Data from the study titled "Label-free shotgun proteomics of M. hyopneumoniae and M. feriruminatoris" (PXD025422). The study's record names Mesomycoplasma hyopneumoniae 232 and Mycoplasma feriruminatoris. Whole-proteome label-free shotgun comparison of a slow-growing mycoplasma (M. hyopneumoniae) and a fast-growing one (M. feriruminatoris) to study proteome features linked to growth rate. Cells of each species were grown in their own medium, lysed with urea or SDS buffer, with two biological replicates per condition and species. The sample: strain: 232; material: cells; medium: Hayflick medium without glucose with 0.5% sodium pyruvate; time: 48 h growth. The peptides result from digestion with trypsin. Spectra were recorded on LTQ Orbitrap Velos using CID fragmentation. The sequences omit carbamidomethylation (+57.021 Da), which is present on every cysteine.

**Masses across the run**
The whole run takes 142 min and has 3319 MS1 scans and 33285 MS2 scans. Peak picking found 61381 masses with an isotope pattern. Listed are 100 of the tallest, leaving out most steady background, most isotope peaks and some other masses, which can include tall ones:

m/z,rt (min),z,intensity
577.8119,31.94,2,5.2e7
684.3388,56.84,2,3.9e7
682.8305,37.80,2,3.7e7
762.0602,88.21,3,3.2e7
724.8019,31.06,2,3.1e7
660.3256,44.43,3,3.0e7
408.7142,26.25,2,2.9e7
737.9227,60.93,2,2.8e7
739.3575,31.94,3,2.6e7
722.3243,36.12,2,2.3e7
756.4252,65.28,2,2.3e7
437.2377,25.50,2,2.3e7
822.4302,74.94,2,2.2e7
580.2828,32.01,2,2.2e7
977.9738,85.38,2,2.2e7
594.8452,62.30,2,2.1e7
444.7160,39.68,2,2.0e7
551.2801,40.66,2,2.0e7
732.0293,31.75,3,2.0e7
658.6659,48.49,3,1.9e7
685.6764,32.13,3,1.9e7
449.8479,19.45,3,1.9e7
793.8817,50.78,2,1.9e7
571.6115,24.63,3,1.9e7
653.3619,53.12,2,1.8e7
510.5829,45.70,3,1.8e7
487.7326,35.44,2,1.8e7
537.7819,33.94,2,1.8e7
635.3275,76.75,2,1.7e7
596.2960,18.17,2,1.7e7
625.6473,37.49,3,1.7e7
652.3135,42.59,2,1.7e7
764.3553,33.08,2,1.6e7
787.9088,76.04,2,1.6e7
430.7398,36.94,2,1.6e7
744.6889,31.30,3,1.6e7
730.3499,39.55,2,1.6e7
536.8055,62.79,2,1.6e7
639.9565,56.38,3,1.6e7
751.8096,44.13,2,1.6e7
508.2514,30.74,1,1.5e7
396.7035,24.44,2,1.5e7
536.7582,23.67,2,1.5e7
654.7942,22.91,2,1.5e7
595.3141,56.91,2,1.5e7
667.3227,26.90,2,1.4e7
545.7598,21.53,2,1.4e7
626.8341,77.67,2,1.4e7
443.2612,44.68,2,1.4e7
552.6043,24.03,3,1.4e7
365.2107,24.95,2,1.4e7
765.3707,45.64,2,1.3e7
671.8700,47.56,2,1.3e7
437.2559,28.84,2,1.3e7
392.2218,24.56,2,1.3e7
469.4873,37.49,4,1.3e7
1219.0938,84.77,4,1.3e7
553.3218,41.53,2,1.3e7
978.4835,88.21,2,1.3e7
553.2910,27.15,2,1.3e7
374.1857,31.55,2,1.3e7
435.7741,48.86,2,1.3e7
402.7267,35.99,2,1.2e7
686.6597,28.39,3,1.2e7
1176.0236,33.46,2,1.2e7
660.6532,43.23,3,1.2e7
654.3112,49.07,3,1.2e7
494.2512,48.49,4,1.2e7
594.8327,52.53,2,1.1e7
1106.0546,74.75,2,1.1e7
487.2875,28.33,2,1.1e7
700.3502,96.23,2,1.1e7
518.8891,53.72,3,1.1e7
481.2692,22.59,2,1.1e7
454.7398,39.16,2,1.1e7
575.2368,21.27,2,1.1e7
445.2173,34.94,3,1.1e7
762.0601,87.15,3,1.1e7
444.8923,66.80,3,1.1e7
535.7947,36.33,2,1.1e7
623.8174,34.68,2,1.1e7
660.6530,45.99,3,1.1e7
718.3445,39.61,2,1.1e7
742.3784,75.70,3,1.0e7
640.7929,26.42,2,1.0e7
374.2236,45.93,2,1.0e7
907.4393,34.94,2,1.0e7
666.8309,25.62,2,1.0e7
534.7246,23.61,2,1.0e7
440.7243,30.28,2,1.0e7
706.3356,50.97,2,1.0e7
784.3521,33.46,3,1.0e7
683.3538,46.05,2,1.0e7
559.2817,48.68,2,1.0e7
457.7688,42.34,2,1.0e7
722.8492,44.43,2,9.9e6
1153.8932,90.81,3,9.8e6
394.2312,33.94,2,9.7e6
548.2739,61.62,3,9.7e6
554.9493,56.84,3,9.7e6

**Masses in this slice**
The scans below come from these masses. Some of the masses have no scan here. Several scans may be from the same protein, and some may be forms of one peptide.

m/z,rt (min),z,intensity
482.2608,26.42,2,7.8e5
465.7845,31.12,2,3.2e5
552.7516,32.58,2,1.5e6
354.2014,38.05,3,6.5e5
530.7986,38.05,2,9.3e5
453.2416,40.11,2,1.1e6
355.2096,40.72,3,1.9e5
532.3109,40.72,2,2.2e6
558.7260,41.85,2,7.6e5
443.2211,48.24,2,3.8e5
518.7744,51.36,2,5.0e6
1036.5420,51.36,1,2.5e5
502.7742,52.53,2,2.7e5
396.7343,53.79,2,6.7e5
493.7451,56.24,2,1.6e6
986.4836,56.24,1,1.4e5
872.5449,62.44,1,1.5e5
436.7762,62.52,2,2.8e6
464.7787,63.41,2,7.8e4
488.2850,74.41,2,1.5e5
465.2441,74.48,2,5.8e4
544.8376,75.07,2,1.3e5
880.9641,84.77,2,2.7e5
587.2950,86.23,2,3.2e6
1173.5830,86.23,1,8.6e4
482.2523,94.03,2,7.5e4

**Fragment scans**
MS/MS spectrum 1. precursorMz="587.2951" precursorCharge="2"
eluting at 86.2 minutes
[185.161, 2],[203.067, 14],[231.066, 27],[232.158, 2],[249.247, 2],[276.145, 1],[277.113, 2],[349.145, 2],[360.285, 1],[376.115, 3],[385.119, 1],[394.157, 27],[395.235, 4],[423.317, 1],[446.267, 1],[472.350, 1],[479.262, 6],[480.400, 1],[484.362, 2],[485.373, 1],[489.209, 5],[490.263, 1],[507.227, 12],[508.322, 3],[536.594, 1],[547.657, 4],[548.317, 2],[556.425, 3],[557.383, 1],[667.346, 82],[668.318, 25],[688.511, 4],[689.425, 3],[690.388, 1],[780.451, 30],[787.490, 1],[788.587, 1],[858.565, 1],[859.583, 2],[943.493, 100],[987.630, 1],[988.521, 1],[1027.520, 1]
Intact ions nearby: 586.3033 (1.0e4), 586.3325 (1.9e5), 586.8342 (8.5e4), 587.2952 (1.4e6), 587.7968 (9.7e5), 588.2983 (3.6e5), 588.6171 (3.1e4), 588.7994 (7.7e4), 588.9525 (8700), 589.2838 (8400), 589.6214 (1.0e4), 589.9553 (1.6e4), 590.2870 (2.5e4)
Rank 1: TEYLPFFEK
Posterior probability: 0.95
Fragment ions: 276.145 is y2, 277.113 is int. FE, 394.157 is b3, 507.227 is b4, 667.346 is y5, 780.451 is y6, 943.493 is y7

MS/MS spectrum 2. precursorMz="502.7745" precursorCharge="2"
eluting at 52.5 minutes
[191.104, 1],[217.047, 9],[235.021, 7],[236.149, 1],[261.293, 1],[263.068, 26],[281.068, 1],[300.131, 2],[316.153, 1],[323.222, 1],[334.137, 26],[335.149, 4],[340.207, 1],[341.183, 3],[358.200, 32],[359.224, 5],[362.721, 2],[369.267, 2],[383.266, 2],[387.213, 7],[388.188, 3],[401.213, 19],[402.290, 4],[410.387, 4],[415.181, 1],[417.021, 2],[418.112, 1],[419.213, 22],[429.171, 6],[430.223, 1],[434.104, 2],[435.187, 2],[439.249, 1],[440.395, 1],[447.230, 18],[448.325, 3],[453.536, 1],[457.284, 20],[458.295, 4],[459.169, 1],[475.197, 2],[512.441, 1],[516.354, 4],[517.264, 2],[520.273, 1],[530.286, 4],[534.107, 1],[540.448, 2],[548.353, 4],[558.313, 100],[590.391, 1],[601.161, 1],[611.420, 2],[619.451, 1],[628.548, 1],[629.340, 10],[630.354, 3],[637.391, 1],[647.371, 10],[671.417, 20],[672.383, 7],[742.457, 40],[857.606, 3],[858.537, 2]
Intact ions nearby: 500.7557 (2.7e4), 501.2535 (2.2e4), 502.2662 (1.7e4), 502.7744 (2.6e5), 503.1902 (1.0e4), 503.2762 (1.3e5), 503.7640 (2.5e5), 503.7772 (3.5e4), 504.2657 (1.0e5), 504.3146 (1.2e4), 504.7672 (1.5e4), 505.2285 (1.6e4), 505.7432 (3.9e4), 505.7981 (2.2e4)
Rank 1: FDAITVPNK
Posterior probability: 0.99
Fragment ions: 334.137 is b3, 340.207 is y3-H2O, 341.183 is y3-NH3, 362.721 is y7-H2O++, 401.213 is int. DAIT, 447.230 is b4, 457.284 is y4, 458.295 is y4 iso1, 629.340 is b6-H2O, 630.354 is b6-H2O iso1, 671.417 is y6, 742.457 is y7

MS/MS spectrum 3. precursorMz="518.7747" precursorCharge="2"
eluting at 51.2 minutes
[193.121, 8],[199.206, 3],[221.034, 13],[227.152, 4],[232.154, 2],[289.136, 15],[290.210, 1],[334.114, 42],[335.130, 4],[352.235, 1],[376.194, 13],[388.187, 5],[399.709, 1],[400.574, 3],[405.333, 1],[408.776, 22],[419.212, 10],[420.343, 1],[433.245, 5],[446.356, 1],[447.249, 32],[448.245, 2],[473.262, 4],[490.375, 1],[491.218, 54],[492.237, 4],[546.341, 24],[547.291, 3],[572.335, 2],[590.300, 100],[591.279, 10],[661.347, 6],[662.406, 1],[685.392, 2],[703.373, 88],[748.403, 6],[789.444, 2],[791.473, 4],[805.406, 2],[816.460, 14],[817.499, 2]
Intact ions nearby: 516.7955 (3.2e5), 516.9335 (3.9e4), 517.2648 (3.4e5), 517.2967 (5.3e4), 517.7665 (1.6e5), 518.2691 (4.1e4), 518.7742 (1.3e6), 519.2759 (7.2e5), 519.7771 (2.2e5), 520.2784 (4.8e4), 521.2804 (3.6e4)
Rank 1: GYIIVDSGGR
Posterior probability: 0.99
Fragment ions: 376.194 is y4, 447.249 is b4, 448.245 is b4 iso1, 491.218 is y5, 546.341 is b5, 590.300 is y6, 661.347 is b6, 703.373 is y7, 748.403 is b7, 805.406 is b8, 816.460 is y8

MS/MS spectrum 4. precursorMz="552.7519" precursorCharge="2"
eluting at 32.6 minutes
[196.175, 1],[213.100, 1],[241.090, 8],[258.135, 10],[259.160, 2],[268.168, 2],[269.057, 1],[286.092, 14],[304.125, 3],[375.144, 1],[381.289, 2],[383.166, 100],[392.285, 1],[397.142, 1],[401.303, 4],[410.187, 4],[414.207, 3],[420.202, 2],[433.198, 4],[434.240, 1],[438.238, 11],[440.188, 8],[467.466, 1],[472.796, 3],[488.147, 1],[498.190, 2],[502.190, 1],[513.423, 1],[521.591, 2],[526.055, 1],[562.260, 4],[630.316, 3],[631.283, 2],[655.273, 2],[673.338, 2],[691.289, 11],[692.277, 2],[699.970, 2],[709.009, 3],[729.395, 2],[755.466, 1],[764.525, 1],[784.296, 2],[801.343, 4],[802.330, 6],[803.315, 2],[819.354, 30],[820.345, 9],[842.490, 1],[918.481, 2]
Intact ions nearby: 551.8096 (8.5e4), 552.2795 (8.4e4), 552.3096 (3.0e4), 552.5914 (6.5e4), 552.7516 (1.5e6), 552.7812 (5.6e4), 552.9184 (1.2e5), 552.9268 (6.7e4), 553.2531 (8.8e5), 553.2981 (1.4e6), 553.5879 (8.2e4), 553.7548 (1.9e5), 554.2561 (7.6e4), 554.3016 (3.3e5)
Rank 1: WVQEEEER
Posterior probability: 0.99
Fragment ions: 410.187 is y6++, 414.207 is b3, 433.198 is y3, 562.260 is y4, 655.273 is b5-NH3, 691.289 is y5, 784.296 is b6-NH3, 801.343 is b6, 802.330 is y6-NH3, 819.354 is y6, 820.345 is y6 iso1

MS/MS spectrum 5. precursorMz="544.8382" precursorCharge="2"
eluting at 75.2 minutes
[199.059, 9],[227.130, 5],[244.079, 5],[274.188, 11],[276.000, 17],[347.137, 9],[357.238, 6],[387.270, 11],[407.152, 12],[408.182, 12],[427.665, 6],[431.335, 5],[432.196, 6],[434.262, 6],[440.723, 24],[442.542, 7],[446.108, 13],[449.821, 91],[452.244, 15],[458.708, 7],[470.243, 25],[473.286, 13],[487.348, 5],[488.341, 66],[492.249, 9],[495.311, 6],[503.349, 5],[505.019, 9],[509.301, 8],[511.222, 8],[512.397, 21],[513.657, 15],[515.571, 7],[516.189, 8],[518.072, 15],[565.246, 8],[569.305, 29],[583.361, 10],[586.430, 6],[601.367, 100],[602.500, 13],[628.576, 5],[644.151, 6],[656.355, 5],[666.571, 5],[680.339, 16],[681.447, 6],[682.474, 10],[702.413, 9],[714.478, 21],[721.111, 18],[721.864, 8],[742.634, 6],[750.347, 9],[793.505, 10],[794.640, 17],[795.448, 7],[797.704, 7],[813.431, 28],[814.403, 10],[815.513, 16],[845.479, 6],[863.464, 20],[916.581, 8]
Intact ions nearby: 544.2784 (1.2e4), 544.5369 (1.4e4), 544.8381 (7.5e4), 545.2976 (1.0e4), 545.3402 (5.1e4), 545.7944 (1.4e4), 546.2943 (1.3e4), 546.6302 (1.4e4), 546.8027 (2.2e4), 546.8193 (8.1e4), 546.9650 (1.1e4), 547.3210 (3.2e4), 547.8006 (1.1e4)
Rank 1: ATTTILTLVR
Posterior probability: 0.99
Fragment ions: 274.188 is y2, 387.270 is y3, 470.243 is b5-H2O, 509.301 is y9++, 583.361 is b6-H2O, 601.367 is b6, 702.413 is b7, 714.478 is y6, 815.513 is b8, 916.581 is y8

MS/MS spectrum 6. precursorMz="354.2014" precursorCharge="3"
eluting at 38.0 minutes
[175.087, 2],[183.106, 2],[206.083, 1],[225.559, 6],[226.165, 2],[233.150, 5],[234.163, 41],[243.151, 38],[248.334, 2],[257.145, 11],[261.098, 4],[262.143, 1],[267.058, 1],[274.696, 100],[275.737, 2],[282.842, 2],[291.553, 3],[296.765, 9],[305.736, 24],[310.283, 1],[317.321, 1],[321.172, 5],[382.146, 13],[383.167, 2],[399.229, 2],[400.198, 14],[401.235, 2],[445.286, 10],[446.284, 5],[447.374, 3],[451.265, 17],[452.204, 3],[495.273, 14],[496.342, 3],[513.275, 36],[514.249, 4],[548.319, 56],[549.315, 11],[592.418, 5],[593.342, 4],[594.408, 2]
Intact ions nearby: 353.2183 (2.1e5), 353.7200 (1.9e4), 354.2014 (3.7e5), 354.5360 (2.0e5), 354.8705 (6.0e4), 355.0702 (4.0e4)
Rank 1: ERNIPIYR
Posterior probability: 0.90
Fragment ions: 257.145 is b4++, 383.167 is b3-NH3, 400.198 is b3, 451.265 is y3, 495.273 is b4-H2O, 513.275 is b4, 548.319 is y4, 549.315 is y4 iso1

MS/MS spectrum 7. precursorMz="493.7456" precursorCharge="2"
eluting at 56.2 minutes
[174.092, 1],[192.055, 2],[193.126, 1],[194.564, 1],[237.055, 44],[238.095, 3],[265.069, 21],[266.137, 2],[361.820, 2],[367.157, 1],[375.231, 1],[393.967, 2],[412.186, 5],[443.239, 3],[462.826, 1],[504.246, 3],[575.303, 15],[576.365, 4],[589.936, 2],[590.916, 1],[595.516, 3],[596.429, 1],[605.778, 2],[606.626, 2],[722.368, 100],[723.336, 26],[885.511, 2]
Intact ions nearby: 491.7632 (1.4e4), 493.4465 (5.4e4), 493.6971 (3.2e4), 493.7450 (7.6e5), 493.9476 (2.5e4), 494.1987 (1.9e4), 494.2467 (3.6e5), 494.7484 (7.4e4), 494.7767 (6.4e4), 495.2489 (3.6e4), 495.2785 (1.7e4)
Rank 1: TYFAEIDK
Posterior probability: 0.99
Fragment ions: 375.231 is y3, 412.186 is b3, 575.303 is y5, 722.368 is y6

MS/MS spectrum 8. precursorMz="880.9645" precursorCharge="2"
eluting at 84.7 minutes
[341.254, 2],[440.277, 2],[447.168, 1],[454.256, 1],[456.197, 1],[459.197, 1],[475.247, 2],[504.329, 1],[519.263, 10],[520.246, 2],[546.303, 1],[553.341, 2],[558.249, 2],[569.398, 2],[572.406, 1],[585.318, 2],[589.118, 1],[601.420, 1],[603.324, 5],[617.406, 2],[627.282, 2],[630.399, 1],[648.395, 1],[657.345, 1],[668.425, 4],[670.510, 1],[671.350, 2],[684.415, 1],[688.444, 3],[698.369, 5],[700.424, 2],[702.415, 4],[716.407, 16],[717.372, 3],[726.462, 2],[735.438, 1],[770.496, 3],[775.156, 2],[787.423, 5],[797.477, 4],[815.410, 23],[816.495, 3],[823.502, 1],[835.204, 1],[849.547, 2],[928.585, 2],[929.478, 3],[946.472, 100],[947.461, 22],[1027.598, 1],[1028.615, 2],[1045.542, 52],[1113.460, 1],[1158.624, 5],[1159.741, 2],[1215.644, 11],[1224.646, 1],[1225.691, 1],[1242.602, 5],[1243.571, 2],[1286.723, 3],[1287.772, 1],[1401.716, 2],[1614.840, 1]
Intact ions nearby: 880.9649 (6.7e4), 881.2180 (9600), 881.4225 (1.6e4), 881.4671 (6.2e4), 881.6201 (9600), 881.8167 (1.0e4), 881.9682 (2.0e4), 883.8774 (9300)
Rank 1: VLFDAGIVPNSEPFQK
Posterior probability: 0.99
Fragment ions: 475.247 is b4, 546.303 is b5, 585.318 is b6-H2O, 603.324 is b6, 716.407 is b7, 717.372 is y6-H2O, 797.477 is b8-H2O, 946.472 is y8, 947.461 is y8 iso1, 1045.542 is y9, 1158.624 is y10, 1215.644 is y11, 1224.646 is b12-H2O, 1401.716 is y13, 1614.840 is b15

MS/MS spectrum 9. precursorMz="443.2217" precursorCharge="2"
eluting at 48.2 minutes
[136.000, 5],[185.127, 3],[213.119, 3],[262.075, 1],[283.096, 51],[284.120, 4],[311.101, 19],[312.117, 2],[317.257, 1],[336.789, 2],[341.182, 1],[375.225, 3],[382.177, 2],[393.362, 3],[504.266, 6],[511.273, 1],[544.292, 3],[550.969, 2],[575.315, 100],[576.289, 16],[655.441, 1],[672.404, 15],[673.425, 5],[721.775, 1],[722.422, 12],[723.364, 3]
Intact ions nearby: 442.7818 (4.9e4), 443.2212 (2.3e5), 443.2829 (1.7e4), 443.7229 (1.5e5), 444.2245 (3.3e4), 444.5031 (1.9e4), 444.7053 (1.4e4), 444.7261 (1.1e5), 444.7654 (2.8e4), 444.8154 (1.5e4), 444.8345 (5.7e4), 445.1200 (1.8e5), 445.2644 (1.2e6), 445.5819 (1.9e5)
Rank 1: YFAEIDK
Posterior probability: 0.98
Fragment ions: 375.225 is y3, 382.177 is b3, 504.266 is y4, 575.315 is y5

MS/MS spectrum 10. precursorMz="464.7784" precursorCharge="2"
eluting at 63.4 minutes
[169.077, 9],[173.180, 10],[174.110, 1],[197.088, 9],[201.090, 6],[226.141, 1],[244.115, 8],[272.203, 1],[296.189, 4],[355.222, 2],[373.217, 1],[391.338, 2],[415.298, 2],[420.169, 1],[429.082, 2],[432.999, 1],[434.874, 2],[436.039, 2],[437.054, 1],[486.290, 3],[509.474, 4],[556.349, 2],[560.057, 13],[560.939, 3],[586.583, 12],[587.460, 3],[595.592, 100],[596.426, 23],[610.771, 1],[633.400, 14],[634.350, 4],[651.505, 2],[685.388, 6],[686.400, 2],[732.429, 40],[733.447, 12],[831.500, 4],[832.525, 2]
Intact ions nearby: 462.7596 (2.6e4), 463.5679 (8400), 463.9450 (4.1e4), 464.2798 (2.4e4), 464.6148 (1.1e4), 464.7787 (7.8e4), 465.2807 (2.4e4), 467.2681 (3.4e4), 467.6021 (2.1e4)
Rank 1: PVVFLEPK
Posterior probability: 0.99
Fragment ions: 296.189 is b3, 373.217 is y3, 486.290 is y4, 556.349 is b5, 685.388 is b6, 686.400 is b6 iso1, 732.429 is y6, 831.500 is y7

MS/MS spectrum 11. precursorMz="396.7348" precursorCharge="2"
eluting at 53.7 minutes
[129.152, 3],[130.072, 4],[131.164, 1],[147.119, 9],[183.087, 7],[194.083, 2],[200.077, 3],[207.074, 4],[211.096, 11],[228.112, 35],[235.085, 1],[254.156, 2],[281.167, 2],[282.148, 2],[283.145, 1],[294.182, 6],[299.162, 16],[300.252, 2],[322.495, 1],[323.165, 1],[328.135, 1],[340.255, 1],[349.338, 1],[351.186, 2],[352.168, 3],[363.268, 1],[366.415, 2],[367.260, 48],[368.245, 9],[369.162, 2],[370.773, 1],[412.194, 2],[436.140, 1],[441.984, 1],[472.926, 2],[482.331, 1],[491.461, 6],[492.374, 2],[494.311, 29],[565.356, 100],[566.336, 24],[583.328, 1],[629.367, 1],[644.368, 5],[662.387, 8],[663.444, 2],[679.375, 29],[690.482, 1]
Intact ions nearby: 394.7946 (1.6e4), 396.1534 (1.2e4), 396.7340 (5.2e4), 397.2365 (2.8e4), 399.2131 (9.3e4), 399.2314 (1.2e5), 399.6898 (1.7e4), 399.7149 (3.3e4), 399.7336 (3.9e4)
Rank 1: LNAISFK
Posterior probability: 0.70
Runners-up: something else [0.30]
Fragment ions: 281.167 is b3-H2O, 282.148 is b3-NH3, 294.182 is y2, 299.162 is b3, 494.311 is y4, 565.356 is y5, 679.375 is y6

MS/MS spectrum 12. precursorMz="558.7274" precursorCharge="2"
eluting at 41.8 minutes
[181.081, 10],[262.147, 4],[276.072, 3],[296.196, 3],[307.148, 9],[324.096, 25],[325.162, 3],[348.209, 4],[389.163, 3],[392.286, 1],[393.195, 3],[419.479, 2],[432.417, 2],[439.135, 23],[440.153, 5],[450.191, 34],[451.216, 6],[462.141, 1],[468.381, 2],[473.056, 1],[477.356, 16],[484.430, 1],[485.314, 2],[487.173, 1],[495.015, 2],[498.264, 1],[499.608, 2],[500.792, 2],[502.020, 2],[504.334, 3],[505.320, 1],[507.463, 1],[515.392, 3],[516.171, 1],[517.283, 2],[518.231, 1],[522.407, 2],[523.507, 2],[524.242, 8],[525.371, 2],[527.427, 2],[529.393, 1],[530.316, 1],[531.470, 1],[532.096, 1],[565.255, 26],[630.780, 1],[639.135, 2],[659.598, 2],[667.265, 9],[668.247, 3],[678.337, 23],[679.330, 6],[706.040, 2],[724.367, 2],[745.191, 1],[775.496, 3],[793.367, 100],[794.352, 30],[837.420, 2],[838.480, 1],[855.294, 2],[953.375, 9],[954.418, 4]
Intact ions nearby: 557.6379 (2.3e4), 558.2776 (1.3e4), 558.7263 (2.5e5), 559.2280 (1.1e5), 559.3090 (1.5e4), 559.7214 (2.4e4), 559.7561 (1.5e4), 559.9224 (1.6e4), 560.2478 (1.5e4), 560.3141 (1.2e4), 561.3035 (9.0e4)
Rank 1: YCDIDGMSR
Posterior probability: 0.99
Fragment ions: 262.147 is y2, 276.072 is int. CD, 324.096 is b2, 393.195 is y3, 439.135 is b3, 565.255 is y5, 667.265 is b5, 678.337 is y6, 679.330 is y6 iso1, 793.367 is y7, 855.294 is b7, 953.375 is y8

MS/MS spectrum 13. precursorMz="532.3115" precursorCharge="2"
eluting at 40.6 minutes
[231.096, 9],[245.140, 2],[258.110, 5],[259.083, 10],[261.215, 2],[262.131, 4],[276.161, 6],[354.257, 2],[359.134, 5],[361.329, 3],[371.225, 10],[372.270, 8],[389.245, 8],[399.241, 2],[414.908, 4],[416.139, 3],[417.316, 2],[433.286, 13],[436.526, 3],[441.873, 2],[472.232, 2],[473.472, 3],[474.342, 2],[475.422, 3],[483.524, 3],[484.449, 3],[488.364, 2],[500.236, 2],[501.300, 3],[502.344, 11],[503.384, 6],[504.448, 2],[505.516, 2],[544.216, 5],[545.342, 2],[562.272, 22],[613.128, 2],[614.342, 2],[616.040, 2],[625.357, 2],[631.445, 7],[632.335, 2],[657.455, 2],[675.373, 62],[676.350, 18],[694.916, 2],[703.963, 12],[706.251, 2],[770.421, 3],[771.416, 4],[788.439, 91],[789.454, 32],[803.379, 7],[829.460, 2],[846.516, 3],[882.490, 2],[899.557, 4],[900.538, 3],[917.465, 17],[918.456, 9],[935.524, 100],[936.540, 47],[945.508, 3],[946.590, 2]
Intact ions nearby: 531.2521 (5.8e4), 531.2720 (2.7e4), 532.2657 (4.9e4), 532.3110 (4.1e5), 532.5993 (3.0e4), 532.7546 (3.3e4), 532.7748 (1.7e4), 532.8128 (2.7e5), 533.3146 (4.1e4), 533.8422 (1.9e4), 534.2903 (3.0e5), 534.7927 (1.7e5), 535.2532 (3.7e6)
Rank 1: KFILENTAK
Posterior probability: 0.98
Fragment ions: 276.161 is b2, 371.225 is b3-H2O, 389.245 is b3, 474.342 is a4, 502.344 is b4, 562.272 is y5, 614.342 is b5-NH3, 675.373 is y6, 770.421 is y7-H2O, 771.416 is y7-NH3, 788.439 is y7, 789.454 is y7 iso1, 829.460 is b7-NH3, 917.465 is b8, 918.456 is y8-NH3, 935.524 is y8, 936.540 is y8 iso1

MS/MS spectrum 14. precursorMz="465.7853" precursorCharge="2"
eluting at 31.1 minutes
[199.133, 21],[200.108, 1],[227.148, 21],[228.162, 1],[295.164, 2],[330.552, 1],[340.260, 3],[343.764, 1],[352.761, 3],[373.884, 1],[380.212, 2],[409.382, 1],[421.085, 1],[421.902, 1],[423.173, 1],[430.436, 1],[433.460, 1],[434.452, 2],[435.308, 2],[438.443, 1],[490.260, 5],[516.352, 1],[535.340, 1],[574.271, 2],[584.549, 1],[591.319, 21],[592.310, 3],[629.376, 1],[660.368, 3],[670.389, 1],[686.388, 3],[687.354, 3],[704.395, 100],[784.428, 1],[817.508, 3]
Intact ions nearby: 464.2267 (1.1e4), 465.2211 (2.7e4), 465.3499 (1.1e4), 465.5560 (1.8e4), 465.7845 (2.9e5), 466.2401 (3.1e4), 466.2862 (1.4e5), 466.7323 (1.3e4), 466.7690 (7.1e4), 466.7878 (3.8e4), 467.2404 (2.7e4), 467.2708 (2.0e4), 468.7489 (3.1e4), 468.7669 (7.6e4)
Rank 1: IIITNTQK
Posterior probability: 0.99
Fragment ions: 340.260 is b3, 490.260 is y4, 574.271 is y5-NH3, 591.319 is y5, 686.388 is y6-H2O, 687.354 is y6-NH3, 704.395 is y6, 784.428 is b7, 817.508 is y7

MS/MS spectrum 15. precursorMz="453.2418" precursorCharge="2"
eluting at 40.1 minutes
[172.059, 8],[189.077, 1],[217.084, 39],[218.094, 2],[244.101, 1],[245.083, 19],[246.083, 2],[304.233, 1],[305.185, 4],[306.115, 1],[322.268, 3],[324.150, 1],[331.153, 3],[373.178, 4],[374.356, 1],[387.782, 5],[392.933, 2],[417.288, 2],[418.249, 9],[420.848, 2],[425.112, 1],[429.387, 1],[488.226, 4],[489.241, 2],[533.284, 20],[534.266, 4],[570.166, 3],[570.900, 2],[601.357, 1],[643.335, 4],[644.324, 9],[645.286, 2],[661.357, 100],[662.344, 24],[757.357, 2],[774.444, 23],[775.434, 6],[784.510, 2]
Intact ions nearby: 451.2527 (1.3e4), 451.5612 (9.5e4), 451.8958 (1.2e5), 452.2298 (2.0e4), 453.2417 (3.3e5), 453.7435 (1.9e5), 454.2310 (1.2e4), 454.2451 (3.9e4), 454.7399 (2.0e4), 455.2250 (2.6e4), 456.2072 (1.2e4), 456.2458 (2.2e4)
Rank 1: MLQDLGTK
Posterior probability: 0.99
Fragment ions: 305.185 is y3, 488.226 is b4, 533.284 is y5, 643.335 is y6-H2O, 644.324 is y6-NH3, 661.357 is y6, 774.444 is y7, 775.434 is y7 iso1

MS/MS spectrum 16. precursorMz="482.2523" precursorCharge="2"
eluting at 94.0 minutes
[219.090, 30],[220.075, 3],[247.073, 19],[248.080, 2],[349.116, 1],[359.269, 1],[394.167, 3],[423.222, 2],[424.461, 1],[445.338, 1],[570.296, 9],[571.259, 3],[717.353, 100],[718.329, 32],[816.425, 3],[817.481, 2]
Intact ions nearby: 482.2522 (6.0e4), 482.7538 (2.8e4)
Rank 1: FVFFFEK
Posterior probability: 0.99
Fragment ions: 423.222 is y3, 570.296 is y4, 571.259 is int. FFFE, 717.353 is y5, 816.425 is y6

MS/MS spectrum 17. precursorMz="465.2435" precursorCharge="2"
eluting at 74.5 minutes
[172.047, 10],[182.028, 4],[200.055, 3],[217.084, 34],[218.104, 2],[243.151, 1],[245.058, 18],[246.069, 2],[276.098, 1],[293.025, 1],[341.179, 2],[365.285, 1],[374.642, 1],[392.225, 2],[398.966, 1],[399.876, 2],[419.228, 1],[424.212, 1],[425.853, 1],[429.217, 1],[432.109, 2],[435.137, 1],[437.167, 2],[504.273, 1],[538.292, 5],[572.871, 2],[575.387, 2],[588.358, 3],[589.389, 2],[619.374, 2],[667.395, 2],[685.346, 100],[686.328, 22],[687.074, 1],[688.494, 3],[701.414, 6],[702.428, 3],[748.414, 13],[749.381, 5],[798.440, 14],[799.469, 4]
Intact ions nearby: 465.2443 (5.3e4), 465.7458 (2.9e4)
Rank 1: MIFKVEY
Posterior probability: 0.99
Fragment ions: 538.292 is y4, 619.374 is b5, 685.346 is y5, 748.414 is b6, 798.440 is y6

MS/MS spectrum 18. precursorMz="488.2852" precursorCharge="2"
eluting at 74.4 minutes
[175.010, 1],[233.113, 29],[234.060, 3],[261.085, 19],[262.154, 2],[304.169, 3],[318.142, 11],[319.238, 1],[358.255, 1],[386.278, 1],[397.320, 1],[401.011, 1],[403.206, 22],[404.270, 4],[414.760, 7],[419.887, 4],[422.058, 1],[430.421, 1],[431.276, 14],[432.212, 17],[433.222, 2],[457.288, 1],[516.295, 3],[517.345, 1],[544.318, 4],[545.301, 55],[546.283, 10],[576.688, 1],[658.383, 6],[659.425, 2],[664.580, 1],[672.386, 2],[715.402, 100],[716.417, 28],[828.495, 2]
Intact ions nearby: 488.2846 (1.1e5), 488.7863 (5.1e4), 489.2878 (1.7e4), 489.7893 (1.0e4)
Rank 1: FLGILQER
Posterior probability: 0.99
Fragment ions: 304.169 is y2, 414.760 is y7++, 431.276 is b4, 432.212 is y3, 433.222 is y3 iso1, 545.301 is y4, 658.383 is y5, 672.386 is b6, 715.402 is y6, 716.417 is y6 iso1, 828.495 is y7

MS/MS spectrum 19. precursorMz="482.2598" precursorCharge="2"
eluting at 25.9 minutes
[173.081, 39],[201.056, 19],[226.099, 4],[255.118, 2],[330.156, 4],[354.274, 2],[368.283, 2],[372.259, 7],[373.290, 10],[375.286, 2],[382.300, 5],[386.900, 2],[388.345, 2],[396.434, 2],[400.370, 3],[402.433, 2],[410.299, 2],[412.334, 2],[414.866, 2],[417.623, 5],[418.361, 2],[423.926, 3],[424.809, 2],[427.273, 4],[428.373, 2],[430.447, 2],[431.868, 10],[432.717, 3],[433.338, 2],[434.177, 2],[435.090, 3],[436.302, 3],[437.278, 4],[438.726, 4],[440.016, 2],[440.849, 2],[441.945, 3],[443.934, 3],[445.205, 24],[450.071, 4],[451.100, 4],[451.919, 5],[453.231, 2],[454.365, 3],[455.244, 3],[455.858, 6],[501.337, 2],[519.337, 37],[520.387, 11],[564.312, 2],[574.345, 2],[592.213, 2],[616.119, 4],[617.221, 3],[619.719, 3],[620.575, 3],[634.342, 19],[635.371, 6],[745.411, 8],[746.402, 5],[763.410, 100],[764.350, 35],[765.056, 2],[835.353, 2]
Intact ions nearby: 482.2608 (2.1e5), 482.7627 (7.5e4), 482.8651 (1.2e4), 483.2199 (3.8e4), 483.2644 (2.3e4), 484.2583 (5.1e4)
Rank 1: TVEDFPKK
Posterior probability: 0.98
Fragment ions: 330.156 is b3, 372.259 is y3, 445.205 is b4, 519.337 is y4, 634.342 is y5, 745.411 is y6-H2O, 746.402 is y6-NH3, 763.410 is y6

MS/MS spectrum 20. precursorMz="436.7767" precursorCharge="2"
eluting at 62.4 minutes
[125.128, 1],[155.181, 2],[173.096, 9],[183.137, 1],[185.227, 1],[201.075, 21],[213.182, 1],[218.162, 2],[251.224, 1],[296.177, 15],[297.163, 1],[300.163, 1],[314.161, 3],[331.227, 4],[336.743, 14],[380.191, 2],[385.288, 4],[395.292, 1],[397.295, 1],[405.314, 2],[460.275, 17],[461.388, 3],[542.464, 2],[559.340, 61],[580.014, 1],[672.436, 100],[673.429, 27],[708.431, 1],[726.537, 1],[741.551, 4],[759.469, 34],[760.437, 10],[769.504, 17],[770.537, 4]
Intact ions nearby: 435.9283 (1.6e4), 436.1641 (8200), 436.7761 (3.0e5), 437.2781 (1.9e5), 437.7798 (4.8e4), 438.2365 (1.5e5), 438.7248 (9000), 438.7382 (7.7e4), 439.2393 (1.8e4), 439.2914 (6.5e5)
Rank 1: LSIVEIAK
Posterior probability: 0.99
Fragment ions: 331.227 is y3, 460.275 is y4, 559.340 is y5, 672.436 is y6, 673.429 is y6 iso1, 708.431 is b7-H2O, 759.469 is y7

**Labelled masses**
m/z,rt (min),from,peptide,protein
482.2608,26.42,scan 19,TVEDFPKK,apt
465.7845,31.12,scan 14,IIITNTQK,p115
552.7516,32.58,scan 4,WVQEEEER,mhp537
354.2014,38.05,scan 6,ERNIPIYR,celM
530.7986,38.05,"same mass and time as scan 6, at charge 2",ERNIPIYR,celM
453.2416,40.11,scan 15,MLQDLGTK,tpiA
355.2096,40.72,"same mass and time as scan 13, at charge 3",KFILENTAK,p146
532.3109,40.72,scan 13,KFILENTAK,p146
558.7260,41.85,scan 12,YCDIDGMSR,celM
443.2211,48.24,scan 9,YFAEIDK,p146
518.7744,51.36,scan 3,GYIIVDSGGR,tpx
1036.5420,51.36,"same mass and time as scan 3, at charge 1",GYIIVDSGGR,tpx
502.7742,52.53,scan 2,FDAITVPNK,azoR
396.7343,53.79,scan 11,LNAISFK (uncertain),"mhp365, if the peptide is right"
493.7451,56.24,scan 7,TYFAEIDK,p146
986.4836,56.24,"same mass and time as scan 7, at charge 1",TYFAEIDK,p146
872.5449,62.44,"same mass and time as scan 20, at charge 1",LSIVEIAK,aceF
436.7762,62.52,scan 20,LSIVEIAK,aceF
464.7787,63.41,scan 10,PVVFLEPK,pdhB
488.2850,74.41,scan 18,FLGILQER,thrS
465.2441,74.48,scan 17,MIFKVEY,mhp136
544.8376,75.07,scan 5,ATTTILTLVR,mhp539
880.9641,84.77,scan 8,VLFDAGIVPNSEPFQK,leuS
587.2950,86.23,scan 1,TEYLPFFEK,P97
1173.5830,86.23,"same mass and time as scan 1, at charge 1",TEYLPFFEK,P97
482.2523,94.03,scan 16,FVFFFEK,hisS

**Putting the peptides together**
- Scans 6 and 12: 2 peptides of Endo-1,4-beta-glucanase (celM, Q601F0, Mesomycoplasma hyopneumoniae). These scans cover residues 10-18 and 280-287 of its 356 residues.
- Scans 7, 9 and 13: 3 peptides of P146 adhesin like-protein, p97 paralog (p146, Q5ZZM3, Mesomycoplasma hyopneumoniae). These scans cover residues 351-358 and 1011-1019 of its 1317 residues.